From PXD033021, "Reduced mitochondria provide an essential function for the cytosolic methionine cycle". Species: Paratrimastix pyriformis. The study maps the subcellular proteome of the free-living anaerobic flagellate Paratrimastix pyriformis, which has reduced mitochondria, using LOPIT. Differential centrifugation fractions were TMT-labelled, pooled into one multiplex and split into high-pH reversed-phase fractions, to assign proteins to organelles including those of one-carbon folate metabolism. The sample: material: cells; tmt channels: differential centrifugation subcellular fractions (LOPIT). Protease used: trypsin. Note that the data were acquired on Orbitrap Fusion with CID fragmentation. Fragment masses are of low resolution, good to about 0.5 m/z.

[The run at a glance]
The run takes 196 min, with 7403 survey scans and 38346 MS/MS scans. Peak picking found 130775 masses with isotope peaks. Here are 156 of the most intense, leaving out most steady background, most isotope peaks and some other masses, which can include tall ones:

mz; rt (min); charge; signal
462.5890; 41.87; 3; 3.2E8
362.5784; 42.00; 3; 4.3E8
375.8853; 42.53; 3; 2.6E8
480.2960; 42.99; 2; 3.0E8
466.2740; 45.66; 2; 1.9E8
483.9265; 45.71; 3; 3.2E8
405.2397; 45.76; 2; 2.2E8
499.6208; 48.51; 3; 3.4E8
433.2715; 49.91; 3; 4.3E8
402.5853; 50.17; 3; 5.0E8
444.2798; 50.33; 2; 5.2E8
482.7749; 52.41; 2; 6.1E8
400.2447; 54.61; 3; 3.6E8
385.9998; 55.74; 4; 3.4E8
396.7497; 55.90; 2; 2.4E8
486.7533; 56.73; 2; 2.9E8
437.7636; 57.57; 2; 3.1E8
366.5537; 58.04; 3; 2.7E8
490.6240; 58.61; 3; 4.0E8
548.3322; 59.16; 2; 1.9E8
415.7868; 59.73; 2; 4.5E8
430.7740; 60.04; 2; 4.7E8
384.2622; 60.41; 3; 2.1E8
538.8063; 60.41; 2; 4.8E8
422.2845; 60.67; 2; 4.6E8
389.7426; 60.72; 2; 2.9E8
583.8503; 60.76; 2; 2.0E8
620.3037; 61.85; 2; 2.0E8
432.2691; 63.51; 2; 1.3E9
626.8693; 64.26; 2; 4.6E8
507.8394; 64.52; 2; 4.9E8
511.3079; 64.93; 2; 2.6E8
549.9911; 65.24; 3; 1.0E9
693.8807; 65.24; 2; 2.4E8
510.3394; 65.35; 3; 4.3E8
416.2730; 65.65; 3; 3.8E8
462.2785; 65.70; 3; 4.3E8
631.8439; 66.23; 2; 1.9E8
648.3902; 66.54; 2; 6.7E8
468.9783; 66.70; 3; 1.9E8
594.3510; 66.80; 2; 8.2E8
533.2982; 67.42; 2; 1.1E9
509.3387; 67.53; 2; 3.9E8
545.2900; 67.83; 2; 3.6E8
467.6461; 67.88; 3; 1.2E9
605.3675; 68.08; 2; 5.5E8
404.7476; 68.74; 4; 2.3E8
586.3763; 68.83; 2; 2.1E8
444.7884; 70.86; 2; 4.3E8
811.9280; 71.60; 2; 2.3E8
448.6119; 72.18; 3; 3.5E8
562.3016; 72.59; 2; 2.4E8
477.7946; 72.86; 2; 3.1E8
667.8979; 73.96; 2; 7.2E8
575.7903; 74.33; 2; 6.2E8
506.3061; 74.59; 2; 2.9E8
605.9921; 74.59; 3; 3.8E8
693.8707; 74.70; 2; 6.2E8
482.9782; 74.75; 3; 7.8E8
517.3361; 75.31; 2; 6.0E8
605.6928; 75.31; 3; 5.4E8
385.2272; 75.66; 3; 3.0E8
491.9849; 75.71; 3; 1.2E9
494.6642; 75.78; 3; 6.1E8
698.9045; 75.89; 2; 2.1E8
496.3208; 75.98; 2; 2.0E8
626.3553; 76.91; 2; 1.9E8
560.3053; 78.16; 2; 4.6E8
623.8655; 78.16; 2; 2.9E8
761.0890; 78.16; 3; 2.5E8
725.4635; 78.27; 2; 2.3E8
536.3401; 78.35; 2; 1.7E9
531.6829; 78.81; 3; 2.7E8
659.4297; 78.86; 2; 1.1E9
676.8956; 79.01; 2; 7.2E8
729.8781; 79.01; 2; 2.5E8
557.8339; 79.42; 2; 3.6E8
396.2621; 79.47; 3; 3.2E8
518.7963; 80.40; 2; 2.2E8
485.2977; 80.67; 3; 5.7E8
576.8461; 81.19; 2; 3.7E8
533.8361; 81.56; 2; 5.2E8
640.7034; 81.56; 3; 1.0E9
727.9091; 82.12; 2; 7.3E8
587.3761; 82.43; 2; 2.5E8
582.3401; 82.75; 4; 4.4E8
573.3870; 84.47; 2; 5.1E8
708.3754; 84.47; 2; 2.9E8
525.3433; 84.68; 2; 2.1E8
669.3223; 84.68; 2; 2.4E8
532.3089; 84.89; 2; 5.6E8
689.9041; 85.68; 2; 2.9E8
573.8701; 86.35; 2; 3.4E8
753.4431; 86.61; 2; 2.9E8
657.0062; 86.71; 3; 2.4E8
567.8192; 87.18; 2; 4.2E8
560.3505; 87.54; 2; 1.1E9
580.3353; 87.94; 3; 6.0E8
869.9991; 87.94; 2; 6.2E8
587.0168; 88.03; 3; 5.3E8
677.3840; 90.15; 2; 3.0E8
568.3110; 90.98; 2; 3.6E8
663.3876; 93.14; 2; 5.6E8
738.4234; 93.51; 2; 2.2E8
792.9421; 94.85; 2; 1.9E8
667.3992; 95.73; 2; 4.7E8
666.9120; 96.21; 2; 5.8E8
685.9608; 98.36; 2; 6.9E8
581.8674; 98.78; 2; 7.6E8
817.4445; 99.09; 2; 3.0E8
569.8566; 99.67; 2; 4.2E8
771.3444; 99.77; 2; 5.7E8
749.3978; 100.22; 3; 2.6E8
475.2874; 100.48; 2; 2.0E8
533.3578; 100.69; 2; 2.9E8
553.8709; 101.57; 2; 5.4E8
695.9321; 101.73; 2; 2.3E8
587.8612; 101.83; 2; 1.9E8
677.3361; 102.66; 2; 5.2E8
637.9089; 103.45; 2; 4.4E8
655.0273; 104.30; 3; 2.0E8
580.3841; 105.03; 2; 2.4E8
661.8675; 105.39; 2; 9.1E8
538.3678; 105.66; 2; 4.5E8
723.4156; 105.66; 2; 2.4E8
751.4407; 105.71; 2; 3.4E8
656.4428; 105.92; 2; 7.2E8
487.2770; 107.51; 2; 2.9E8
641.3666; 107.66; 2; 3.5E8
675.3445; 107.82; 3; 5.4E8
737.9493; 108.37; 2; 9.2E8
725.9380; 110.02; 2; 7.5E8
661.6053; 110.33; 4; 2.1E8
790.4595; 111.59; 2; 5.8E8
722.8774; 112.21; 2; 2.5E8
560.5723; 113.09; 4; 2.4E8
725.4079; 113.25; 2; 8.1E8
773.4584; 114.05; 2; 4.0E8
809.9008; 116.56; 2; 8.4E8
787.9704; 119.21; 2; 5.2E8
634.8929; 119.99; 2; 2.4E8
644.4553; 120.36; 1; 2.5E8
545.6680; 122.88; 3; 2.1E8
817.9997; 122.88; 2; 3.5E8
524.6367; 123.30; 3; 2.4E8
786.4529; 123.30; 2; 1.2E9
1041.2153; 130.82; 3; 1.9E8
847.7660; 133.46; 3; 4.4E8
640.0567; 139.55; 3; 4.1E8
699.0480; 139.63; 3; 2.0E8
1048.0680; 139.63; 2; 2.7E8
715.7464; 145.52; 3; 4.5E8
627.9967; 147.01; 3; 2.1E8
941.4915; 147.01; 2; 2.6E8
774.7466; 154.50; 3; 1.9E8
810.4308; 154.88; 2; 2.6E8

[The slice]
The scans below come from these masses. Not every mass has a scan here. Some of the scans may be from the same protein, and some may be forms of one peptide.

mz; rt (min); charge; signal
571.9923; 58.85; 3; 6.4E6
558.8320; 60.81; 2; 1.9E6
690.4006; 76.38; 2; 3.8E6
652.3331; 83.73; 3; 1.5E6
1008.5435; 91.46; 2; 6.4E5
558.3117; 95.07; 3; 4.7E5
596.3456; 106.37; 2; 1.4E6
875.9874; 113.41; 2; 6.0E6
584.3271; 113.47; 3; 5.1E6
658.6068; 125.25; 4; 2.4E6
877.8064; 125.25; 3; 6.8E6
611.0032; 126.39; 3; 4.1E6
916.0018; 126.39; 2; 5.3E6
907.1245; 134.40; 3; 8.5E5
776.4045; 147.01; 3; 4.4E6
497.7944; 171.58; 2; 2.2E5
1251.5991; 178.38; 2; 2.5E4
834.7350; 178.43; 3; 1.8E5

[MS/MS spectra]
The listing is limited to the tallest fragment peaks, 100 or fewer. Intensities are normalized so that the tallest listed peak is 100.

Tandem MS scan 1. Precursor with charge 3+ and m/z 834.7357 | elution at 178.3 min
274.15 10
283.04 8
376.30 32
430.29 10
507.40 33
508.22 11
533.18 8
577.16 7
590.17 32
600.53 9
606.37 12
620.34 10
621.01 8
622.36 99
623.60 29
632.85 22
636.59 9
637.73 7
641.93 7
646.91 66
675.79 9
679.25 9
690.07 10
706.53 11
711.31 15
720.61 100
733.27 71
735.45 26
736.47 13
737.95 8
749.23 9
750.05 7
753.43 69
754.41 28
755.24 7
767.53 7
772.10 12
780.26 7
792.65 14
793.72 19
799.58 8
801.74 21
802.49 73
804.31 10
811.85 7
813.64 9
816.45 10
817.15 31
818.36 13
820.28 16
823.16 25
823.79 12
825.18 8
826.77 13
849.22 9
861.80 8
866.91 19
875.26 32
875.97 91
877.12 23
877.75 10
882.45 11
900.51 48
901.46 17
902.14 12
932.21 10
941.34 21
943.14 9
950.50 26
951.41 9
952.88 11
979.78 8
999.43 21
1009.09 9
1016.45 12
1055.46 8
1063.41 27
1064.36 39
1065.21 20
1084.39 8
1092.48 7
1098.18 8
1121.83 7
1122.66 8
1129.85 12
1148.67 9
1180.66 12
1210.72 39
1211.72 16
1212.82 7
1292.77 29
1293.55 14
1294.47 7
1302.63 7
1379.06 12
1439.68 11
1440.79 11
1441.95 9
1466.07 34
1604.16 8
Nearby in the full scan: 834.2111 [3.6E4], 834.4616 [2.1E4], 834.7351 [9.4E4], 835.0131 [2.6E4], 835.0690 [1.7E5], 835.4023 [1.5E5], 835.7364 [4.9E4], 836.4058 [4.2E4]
Proposed peptides:
- (+229.16)-FGWDSQN(+0.98)GGIFYFMDMK(+229.16): 90%
- (+229.16)-FGWDSQ(+0.98)NGGIFYFMDMK(+229.16): 5%
From: N-acylglucosamine 2-epimerase (PAPYR_3440, A0ABQ8UMJ9)
Annotated peaks under the best match: 376.30 (y1), 507.40 (y2), 622.36 (y3), 753.43 (y4), 900.51 (y5), 1210.72 (y7), 620.34 (b3), 735.45 (b4), 950.50 (b6), 1122.66 (b8), 590.17 (b9^2), 1292.77 (b10), 646.91 (b10^2), 1439.68 (b11), 720.61 (b11^2), 875.26 (b13^2), 1064.36 (b16^2), 882.45 (y5-H2O), 932.21 (b14-H2O^2), 508.22 (y2 13C), 736.47 (b4 13C), 754.41 (y4 13C), 901.46 (y5 13C), 951.41 (b6 13C), 1211.72 (y7 13C), 1440.79 (b11 13C)

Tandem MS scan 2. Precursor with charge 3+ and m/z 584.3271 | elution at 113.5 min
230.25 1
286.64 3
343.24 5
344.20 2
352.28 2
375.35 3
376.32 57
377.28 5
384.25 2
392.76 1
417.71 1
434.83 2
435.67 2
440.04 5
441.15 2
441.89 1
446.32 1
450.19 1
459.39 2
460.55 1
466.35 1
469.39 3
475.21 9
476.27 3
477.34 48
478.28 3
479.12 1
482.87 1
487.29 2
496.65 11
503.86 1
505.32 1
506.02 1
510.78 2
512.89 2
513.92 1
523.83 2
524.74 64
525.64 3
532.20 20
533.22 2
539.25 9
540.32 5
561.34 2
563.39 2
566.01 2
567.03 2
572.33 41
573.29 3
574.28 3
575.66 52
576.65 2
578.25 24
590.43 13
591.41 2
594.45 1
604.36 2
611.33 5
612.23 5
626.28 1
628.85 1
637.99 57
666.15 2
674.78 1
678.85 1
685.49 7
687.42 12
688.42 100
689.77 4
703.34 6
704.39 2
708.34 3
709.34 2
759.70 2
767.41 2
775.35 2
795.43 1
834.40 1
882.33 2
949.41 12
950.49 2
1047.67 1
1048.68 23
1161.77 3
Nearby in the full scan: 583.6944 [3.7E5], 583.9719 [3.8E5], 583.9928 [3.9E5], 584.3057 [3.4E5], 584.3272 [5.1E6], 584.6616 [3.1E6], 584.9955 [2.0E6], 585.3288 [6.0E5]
Proposed peptides:
- (+229.16)-QTDEMDVLLTK(+229.16): 99%
From: Actin-related protein 2/3 complex subunit 4 (PAPYR_2149, A0ABQ8UVG5)
Annotated peaks: 376.32 (y1), 477.34 (y2), 590.43 (y3), 1048.68 (y7), 574.28 (b3), 703.34 (b4), 949.41 (b6), 475.21 (b6^2), 637.99 (b9^2), 688.42 (b10^2), 572.33 (b8-H2O^2), 524.74 (b7^2 or y7^2), 578.25 (prec-H2O^3), 377.28 (y1 13C), 478.28 (y2 13C), 591.41 (y3 13C), 704.39 (b4 13C), 950.49 (b6 13C)

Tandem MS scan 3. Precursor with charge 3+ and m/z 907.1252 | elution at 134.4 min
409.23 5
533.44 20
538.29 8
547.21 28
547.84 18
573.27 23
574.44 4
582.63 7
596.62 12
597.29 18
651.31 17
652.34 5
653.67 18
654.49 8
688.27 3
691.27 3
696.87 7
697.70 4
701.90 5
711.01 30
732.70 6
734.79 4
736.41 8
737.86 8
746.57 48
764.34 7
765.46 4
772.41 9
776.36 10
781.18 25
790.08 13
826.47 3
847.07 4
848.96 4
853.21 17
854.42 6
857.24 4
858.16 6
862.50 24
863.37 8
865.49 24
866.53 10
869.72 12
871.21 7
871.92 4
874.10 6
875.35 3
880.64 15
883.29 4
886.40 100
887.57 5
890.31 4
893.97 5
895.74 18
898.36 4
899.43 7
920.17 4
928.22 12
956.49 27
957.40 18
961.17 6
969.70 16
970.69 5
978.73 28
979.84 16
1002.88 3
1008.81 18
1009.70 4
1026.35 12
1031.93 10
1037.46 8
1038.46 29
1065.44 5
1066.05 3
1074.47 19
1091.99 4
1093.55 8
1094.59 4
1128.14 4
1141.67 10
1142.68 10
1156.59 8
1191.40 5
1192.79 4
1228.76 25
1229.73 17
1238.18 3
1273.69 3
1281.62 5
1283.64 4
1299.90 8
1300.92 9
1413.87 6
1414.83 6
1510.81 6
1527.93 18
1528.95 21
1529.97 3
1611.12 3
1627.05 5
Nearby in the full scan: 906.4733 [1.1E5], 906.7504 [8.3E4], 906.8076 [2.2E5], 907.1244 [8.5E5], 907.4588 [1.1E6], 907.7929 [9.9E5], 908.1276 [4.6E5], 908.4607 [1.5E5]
Proposed peptides:
- (+229.16)-DLDYYGHVNNASYLTILEYAR: 99%
From: Thioesterase domain-containing protein (PAPYR_4309, A0ABQ8UK38)
Annotated peaks: 409.23 (y3), 538.29 (y4), 651.31 (y5), 865.49 (y7), 1141.67 (y9), 1228.76 (y10), 1299.90 (y11), 1413.87 (y12), 1527.93 (y13), 1627.05 (y14), 1074.47 (y18^2), 573.27 (b3), 736.41 (b4), 899.43 (b5), 956.49 (b6), 1093.55 (b7), 547.21 (b7^2), 1192.79 (b8), 597.29 (b8^2), 711.01 (b10^2), 746.57 (b11^2), 790.08 (b12^2), 928.22 (b14^2), 781.18 (b12-H2O^2), 862.50 (b13-H2O^2), 969.70 (b15-H2O^2), 978.73 (y8 or b15^2), 574.44 (b3 13C), 652.34 (y5 13C), 866.53 (y7 13C), 957.40 (b6 13C), 1094.59 (b7 13C), 1229.73 (y10 13C), 1414.83 (y12 13C), 1528.95 (y13 13C)

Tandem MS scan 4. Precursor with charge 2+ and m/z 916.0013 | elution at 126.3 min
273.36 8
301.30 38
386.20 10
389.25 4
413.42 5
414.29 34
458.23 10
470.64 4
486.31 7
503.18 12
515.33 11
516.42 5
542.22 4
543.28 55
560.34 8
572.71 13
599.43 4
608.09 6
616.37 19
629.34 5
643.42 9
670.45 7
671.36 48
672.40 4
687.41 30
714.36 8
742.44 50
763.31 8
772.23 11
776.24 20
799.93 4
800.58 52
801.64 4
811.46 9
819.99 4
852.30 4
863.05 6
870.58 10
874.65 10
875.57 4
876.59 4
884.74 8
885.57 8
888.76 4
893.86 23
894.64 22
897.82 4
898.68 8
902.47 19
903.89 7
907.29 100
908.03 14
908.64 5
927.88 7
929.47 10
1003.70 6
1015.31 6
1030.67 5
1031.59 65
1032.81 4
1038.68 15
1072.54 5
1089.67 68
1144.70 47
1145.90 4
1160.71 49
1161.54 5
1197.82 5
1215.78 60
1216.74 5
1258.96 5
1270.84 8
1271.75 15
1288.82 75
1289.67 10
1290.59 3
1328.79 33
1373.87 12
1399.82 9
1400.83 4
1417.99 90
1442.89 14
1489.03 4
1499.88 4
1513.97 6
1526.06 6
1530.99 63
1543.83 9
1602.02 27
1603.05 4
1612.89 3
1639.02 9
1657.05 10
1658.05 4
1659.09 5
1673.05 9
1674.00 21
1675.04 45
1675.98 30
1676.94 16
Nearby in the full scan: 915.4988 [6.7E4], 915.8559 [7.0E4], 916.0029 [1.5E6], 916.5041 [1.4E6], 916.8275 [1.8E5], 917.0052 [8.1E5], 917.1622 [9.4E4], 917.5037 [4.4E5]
Proposed peptides:
- (+229.16)-AIEQAC(+57.02)ELALNTLR: 99%
From: N-acylglucosamine 2-epimerase (PAPYR_3440, A0ABQ8UMJ9)
Annotated peaks: 389.25 (y3), 503.18 (y4), 616.37 (y5), 687.41 (y6), 800.58 (y7), 929.47 (y8), 1089.67 (y9), 1160.71 (y10), 1288.82 (y11), 1417.99 (y12), 1530.99 (y13), 301.30 (b1), 414.29 (b2), 543.28 (b3), 671.36 (b4), 742.44 (b5), 902.47 (b6), 1031.59 (b7), 1144.70 (b8), 1215.78 (b9), 1328.79 (b10), 1442.89 (b11), 1543.83 (b12), 1657.05 (b13), 486.31 (y4-NH3), 599.43 (y5-NH3), 670.45 (y6-NH3), 1072.54 (y9-NH3), 1271.75 (y11-NH3), 1399.82 (y12-H2O), 1513.97 (y13-NH3), 885.57 (b6-NH3), 1197.82 (b9-H2O), 1526.06 (b12-H2O), 1639.02 (b13-H2O), 273.36 (a1), 386.20 (a2), 515.33 (a3), 643.42 (a4), 874.65 (a6), 907.29 (prec-H2O^2), 672.40 (b4 13C), 801.64 (y7 13C), 1161.54 (y10 13C), 1216.74 (b9 13C), 1289.67 (y11 13C), 1658.05 (b13 13C)

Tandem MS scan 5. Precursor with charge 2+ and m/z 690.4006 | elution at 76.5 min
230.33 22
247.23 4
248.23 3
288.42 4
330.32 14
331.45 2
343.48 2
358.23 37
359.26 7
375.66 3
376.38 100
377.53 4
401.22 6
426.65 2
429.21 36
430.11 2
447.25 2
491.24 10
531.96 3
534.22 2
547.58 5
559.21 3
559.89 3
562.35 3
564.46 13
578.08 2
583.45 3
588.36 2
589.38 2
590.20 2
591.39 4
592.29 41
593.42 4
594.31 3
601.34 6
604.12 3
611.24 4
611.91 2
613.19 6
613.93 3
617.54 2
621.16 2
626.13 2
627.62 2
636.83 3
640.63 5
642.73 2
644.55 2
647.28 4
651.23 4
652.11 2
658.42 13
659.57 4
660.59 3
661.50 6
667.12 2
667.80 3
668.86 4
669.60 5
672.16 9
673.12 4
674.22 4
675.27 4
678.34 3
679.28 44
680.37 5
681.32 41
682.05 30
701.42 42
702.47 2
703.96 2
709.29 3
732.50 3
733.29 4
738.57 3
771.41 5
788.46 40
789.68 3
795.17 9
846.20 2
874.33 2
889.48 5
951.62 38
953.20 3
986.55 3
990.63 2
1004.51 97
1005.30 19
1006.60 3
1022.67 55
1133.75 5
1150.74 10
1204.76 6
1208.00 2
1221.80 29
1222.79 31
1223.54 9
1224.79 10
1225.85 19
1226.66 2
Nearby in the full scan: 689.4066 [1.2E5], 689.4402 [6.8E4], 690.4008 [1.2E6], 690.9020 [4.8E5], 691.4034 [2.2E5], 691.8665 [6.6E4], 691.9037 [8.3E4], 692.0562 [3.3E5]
Proposed peptides:
- (+229.16)-QAYSPLDK(+229.16): 99%
From: Thioesterase domain-containing protein (PAPYR_4309, A0ABQ8UK38)
Annotated peaks: 376.38 (y1), 491.24 (y2), 701.42 (y4), 788.46 (y5), 951.62 (y6), 1022.67 (y7), 358.23 (b1), 429.21 (b2), 592.29 (b3), 679.28 (b4), 889.48 (b6), 1004.51 (b7), 771.41 (y5-NH3), 986.55 (b7-H2O), 330.32 (a1), 401.22 (a2), 564.46 (a3), 681.32 (prec-H2O^2), 377.53 (y1 13C), 430.11 (b2 13C), 593.42 (b3 13C), 680.37 (b4 13C), 702.47 (y4 13C)

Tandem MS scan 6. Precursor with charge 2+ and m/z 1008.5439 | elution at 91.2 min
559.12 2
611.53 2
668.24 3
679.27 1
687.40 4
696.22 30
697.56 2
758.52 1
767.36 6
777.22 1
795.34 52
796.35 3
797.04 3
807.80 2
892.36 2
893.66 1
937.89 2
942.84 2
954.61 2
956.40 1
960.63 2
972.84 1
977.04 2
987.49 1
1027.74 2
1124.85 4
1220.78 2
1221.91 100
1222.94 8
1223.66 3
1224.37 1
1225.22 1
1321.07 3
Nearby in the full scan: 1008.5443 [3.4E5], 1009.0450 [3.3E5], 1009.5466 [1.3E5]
Proposed peptides:
- (+42.01)-MQQEHVPPPTAAPLTK(+229.16): 90%
From: N-acylglucosamine 2-epimerase (PAPYR_3440, A0ABQ8UMJ9)
Annotated peaks: 687.40 (y4), 1124.85 (y9), 1221.91 (y10), 611.53 (y10^2), 559.12 (b4), 696.22 (b5), 795.34 (b6), 668.24 (a5), 767.36 (a6), 796.35 (b6 13C), 1222.94 (y10 13C)

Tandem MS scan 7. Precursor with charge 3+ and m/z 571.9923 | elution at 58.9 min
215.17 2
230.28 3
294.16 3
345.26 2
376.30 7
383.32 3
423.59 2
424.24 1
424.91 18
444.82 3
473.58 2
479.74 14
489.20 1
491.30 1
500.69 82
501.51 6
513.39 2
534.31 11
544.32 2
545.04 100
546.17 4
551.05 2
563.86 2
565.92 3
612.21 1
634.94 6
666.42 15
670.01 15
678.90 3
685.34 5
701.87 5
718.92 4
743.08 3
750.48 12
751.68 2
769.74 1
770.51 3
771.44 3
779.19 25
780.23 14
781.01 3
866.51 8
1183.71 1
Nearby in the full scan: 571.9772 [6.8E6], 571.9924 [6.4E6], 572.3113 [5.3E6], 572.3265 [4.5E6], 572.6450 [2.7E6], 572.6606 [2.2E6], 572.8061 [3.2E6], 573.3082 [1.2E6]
Proposed peptides:
- (+229.16)-DGSVYDK(+229.16)DK(+229.16): 90%
From: N-acylglucosamine 2-epimerase (PAPYR_3440, A0ABQ8UMJ9)
Annotated peaks: 491.30 (y2), 563.86 (y5^2), 685.34 (y8^2), 345.26 (b1), 866.51 (b6), 670.01 (b8^2), 424.91 (y3^2 or b6-H2O^2)

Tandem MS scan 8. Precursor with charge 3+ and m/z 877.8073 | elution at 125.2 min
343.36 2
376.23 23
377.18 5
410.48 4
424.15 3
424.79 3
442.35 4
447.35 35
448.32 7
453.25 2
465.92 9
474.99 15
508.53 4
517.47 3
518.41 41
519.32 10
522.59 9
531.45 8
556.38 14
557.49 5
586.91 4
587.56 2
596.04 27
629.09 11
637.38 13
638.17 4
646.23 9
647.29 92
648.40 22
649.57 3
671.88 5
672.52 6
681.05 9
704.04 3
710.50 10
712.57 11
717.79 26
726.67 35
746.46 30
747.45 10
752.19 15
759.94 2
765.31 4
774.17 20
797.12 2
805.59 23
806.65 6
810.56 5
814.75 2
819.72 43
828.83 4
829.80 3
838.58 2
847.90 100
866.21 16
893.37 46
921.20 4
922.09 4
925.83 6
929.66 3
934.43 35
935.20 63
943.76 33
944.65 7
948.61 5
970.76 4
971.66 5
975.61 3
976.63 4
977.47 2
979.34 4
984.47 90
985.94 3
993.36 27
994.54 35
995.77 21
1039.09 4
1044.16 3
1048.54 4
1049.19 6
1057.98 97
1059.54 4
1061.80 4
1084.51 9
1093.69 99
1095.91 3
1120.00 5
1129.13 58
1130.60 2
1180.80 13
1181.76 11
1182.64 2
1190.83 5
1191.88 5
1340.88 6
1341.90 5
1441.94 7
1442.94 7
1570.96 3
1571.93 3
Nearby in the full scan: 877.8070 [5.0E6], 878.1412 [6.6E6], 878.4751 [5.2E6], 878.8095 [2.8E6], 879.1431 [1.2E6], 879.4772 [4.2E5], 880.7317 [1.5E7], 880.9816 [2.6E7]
Proposed peptides:
- (+229.16)-LVNPGHTLETC(+57.02)WFTVEAAK(+229.16): 99%
From: N-acylglucosamine 2-epimerase (PAPYR_3440, A0ABQ8UMJ9)
Annotated peaks: 376.23 (y1), 447.35 (y2), 518.41 (y3), 647.29 (y4), 746.46 (y5), 994.54 (y7), 1180.80 (y8), 1340.88 (y9), 1441.94 (y10), 1570.96 (y11), 343.36 (b1), 442.35 (b2), 556.38 (b3), 710.50 (b5), 948.61 (b7), 474.99 (b7^2), 1061.80 (b8), 1190.83 (b9), 596.04 (b9^2), 646.23 (b10^2), 726.67 (b11^2), 819.72 (b12^2), 943.76 (b14^2), 993.36 (b15^2), 1057.98 (b16^2), 976.63 (y7-H2O), 712.57 (y10-H2O^2), 637.38 (b10-H2O^2), 934.43 (b14-H2O^2), 717.79 (b11-H2O^2 or b11-NH3^2), 893.37 (y13^2 or b13^2), 1084.51 (b17-NH3^2 or b17-H2O^2), 377.18 (y1 13C), 448.32 (y2 13C), 519.32 (y3 13C), 557.49 (b3 13C), 648.40 (y4 13C), 747.45 (y5 13C), 977.47 (y7-H2O 13C), 1181.76 (y8 13C), 1341.90 (y9 13C), 1442.94 (y10 13C), 1571.93 (y11 13C)

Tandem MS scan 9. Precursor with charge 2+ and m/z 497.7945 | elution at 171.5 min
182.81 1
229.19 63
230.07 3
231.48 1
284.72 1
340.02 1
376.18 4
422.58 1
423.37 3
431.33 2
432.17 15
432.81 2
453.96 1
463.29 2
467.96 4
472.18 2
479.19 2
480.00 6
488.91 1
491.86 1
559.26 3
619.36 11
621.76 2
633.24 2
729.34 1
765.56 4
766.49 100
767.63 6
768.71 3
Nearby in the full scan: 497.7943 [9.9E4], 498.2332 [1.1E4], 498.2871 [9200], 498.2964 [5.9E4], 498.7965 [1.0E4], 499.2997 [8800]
Proposed peptides: not identified

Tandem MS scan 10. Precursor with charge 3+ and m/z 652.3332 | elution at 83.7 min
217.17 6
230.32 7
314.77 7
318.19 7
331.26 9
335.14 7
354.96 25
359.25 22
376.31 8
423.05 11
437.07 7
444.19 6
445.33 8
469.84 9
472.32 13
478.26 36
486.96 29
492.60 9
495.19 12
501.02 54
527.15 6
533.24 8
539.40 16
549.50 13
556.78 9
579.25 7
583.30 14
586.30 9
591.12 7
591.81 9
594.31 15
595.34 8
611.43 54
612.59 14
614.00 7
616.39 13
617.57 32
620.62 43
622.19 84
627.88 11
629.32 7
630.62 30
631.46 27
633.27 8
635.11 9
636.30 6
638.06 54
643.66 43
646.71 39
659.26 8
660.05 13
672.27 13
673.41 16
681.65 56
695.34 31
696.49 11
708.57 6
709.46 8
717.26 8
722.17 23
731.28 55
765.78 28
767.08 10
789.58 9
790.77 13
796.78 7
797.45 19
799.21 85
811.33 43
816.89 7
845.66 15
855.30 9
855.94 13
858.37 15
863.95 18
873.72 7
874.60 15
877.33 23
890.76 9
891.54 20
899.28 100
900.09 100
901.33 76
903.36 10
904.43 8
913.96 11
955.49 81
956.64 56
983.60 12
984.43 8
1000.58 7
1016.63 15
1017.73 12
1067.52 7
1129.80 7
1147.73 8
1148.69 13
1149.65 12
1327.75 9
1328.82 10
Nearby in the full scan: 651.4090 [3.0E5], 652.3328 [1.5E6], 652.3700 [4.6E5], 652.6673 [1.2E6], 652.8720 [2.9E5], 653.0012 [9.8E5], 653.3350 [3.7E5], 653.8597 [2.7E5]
Proposed peptides:
- (+229.16)-ELRPFQPYTVC(+57.02)C(+57.02)R: 99%
From: Thioesterase domain-containing protein (PAPYR_4309, A0ABQ8UK38)
Annotated peaks: 335.14 (y2), 495.19 (y3), 594.31 (y4), 695.34 (y5), 858.37 (y6), 955.49 (y7), 478.26 (y7^2), 1327.75 (y10), 799.21 (y12^2), 359.25 (b1), 472.32 (b2), 314.77 (b3^2), 437.07 (b5^2), 1000.58 (b6), 501.02 (b6^2), 549.50 (b7^2), 681.65 (b9^2), 731.28 (b10^2), 811.33 (b11^2), 318.19 (y2-NH3), 708.57 (b4-NH3), 331.26 (a1), 444.19 (a2), 646.71 (prec-H2O^3), 696.49 (y5 13C), 956.64 (y7 13C)

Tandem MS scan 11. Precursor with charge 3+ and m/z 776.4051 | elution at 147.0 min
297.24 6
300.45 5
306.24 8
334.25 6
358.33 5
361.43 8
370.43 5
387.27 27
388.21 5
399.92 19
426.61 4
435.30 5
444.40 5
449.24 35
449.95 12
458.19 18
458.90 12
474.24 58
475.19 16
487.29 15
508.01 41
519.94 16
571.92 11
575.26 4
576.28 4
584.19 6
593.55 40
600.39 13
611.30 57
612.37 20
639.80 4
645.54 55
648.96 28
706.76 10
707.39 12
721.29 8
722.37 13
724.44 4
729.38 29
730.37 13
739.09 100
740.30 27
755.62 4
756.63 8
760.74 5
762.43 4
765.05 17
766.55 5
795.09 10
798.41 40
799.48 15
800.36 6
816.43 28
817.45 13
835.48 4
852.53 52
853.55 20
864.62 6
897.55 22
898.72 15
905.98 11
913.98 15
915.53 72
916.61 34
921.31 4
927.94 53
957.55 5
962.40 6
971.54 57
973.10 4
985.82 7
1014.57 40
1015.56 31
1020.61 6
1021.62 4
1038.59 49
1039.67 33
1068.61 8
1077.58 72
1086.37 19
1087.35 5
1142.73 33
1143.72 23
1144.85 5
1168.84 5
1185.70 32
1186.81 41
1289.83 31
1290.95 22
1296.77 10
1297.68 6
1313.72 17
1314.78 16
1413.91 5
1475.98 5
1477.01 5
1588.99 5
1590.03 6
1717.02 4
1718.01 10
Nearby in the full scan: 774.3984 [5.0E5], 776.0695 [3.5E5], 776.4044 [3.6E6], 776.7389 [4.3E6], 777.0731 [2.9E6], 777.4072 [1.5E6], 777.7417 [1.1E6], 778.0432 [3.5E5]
Proposed peptides:
- (+229.16)-QELESVVQFWIQHSPDR: 99%
From: N-acylglucosamine 2-epimerase (PAPYR_3440, A0ABQ8UMJ9)
Annotated peaks: 387.27 (y3), 474.24 (y4), 611.30 (y5), 306.24 (y5^2), 852.53 (y7), 1038.59 (y8), 519.94 (y8^2), 1185.70 (y9), 593.55 (y9^2), 1313.72 (y10), 706.76 (y11^2), 756.63 (y12^2), 864.62 (y14^2), 921.31 (y15^2), 985.82 (y16^2), 358.33 (b1), 487.29 (b2), 600.39 (b3), 729.38 (b4), 816.43 (b5), 915.53 (b6), 1014.57 (b7), 508.01 (b7^2), 1142.73 (b8), 571.92 (b8^2), 1289.83 (b9), 645.54 (b9^2), 1475.98 (b10), 1588.99 (b11), 795.09 (b11^2), 1717.02 (b12), 927.94 (b13^2), 721.29 (y6-H2O), 722.37 (y6-NH3), 835.48 (y7-NH3), 1020.61 (y8-H2O), 798.41 (b5-H2O), 897.55 (b6-H2O), 388.21 (y3 13C), 475.19 (y4 13C), 612.37 (y5 13C), 730.37 (b4 13C), 799.48 (b5-H2O 13C), 817.45 (b5 13C), 853.55 (y7 13C), 898.72 (b6-H2O 13C), 916.61 (b6 13C), 1015.56 (b7 13C), 1021.62 (y8-H2O 13C), 1039.67 (y8 13C), 1143.72 (b8 13C), 1290.95 (b9 13C), 1314.78 (y10 13C), 1477.01 (b10 13C), 1590.03 (b11 13C)

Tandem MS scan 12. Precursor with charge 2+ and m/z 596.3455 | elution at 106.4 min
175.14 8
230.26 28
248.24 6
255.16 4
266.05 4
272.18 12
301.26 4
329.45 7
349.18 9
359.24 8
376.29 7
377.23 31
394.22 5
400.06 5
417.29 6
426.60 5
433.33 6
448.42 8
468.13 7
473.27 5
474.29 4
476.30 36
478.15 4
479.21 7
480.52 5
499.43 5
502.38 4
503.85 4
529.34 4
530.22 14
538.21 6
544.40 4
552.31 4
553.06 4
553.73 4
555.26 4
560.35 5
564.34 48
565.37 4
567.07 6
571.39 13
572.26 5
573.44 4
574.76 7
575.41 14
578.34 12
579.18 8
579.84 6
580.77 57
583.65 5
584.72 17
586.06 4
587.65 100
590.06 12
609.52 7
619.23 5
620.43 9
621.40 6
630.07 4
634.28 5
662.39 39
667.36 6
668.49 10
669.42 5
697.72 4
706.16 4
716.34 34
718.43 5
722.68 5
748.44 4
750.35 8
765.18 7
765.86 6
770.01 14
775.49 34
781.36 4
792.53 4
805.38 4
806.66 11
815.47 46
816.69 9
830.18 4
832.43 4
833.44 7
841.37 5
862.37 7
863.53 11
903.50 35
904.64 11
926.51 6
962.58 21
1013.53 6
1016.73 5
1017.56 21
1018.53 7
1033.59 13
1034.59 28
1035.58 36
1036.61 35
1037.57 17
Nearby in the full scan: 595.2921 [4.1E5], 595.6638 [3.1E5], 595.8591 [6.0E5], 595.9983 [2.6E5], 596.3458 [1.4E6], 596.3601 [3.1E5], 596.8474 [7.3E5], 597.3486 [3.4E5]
Proposed peptides:
- (+229.16)-FVWLQNR: 99%
From: N-acylglucosamine 2-epimerase (PAPYR_3440, A0ABQ8UMJ9)
Annotated peaks: 175.14 (y1), 417.29 (y3), 530.22 (y4), 716.34 (y5), 815.47 (y6), 377.23 (b1), 476.30 (b2), 662.39 (b3), 775.49 (b4), 903.50 (b5), 1017.56 (b6), 272.18 (y2-NH3), 349.18 (a1), 448.42 (a2), 587.65 (prec-H2O^2), 904.64 (b5 13C), 1018.53 (b6 13C)

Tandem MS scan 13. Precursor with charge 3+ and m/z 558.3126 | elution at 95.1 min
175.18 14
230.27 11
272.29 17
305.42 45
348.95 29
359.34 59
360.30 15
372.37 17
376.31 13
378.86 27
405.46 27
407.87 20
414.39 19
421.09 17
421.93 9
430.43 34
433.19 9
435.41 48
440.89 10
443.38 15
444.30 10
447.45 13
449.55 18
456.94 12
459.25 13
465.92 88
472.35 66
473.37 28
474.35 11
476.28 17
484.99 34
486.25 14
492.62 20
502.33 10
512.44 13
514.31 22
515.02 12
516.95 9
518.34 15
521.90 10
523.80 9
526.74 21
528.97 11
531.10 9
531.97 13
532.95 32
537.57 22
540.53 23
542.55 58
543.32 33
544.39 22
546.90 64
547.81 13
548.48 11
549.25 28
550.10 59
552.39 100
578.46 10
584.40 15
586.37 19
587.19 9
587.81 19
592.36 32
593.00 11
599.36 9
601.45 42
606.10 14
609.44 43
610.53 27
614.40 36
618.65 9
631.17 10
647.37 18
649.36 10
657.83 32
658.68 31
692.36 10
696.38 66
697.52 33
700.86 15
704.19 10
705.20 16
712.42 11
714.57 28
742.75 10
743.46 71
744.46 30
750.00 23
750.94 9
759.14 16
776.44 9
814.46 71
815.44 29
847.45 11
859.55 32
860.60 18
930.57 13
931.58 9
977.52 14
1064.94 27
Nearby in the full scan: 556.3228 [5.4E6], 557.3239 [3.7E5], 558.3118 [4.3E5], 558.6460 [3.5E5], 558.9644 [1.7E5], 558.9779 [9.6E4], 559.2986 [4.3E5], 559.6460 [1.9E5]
Proposed peptides:
- (+229.16)-EIAAEAYSHILAR: 99%
From: N-acylglucosamine 2-epimerase (PAPYR_3440, A0ABQ8UMJ9)
Annotated peaks: 175.18 (y1), 609.44 (y5), 305.42 (y5^2), 696.38 (y6), 348.95 (y6^2), 859.55 (y7), 430.43 (y7^2), 930.57 (y8), 465.92 (y8^2), 614.40 (b4), 743.46 (b5), 814.46 (b6), 407.87 (b6^2), 977.52 (b7), 532.95 (b8^2), 714.57 (b11^2), 750.00 (b12^2), 586.37 (a4), 359.34 (y3 or b1), 472.35 (y4 or b2), 601.45 (y11^2 or b9^2), 657.83 (y12^2 or b10^2), 552.39 (prec-H2O^3), 697.52 (y6 13C), 744.46 (b5 13C), 815.44 (b6 13C), 860.60 (y7 13C), 931.58 (y8 13C)

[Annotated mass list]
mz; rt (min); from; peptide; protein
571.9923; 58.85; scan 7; (+229.16)-DGSVYDK(+229.16)DK(+229.16); N-acylglucosamine 2-epimerase (A0ABQ8UMJ9)
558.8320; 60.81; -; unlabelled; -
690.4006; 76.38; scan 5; (+229.16)-QAYSPLDK(+229.16); Thioesterase domain-containing protein (A0ABQ8UK38)
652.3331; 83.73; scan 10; (+229.16)-ELRPFQPYTVC(+57.02)C(+57.02)R; Thioesterase domain-containing protein (A0ABQ8UK38)
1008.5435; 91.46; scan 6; (+42.01)-MQQEHVPPPTAAPLTK(+229.16); N-acylglucosamine 2-epimerase (A0ABQ8UMJ9)
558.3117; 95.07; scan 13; (+229.16)-EIAAEAYSHILAR; N-acylglucosamine 2-epimerase (A0ABQ8UMJ9)
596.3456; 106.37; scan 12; (+229.16)-FVWLQNR; N-acylglucosamine 2-epimerase (A0ABQ8UMJ9)
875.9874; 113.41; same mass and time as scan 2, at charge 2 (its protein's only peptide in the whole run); (+229.16)-QTDEMDVLLTK(+229.16); Actin-related protein 2/3 complex subunit 4 (A0ABQ8UVG5) (rests on one peptide)
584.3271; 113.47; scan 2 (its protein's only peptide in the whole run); (+229.16)-QTDEMDVLLTK(+229.16); Actin-related protein 2/3 complex subunit 4 (A0ABQ8UVG5) (rests on one peptide)
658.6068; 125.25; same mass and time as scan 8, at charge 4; (+229.16)-LVNPGHTLETC(+57.02)WFTVEAAK(+229.16); N-acylglucosamine 2-epimerase (A0ABQ8UMJ9)
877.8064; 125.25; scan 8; (+229.16)-LVNPGHTLETC(+57.02)WFTVEAAK(+229.16); N-acylglucosamine 2-epimerase (A0ABQ8UMJ9)
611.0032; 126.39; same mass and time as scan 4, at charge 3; (+229.16)-AIEQAC(+57.02)ELALNTLR; N-acylglucosamine 2-epimerase (A0ABQ8UMJ9)
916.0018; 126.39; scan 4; (+229.16)-AIEQAC(+57.02)ELALNTLR; N-acylglucosamine 2-epimerase (A0ABQ8UMJ9)
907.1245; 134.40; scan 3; (+229.16)-DLDYYGHVNNASYLTILEYAR; Thioesterase domain-containing protein (A0ABQ8UK38)
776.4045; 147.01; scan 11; (+229.16)-QELESVVQFWIQHSPDR; N-acylglucosamine 2-epimerase (A0ABQ8UMJ9)
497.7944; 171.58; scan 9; unlabelled; -
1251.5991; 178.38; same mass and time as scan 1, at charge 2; (+229.16)-FGWDSQN(+0.98)GGIFYFMDMK(+229.16) (site uncertain); N-acylglucosamine 2-epimerase (A0ABQ8UMJ9)
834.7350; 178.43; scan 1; (+229.16)-FGWDSQN(+0.98)GGIFYFMDMK(+229.16) (site uncertain); N-acylglucosamine 2-epimerase (A0ABQ8UMJ9)

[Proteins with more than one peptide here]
- Scans 1, 4, 6, 7, 8, 11, 12 and 13: 8 peptides of N-acylglucosamine 2-epimerase (PAPYR_3440, A0ABQ8UMJ9). These scans cover residues 1-16, 28-44, 56-71, 152-164, 265-283 and 297-327 of its 430 residues.
- Scans 3, 5 and 10: 3 peptides of Thioesterase domain-containing protein (PAPYR_4309, A0ABQ8UK38). These scans cover residues 35-42, 53-73 and 105-117 of its 227 residues.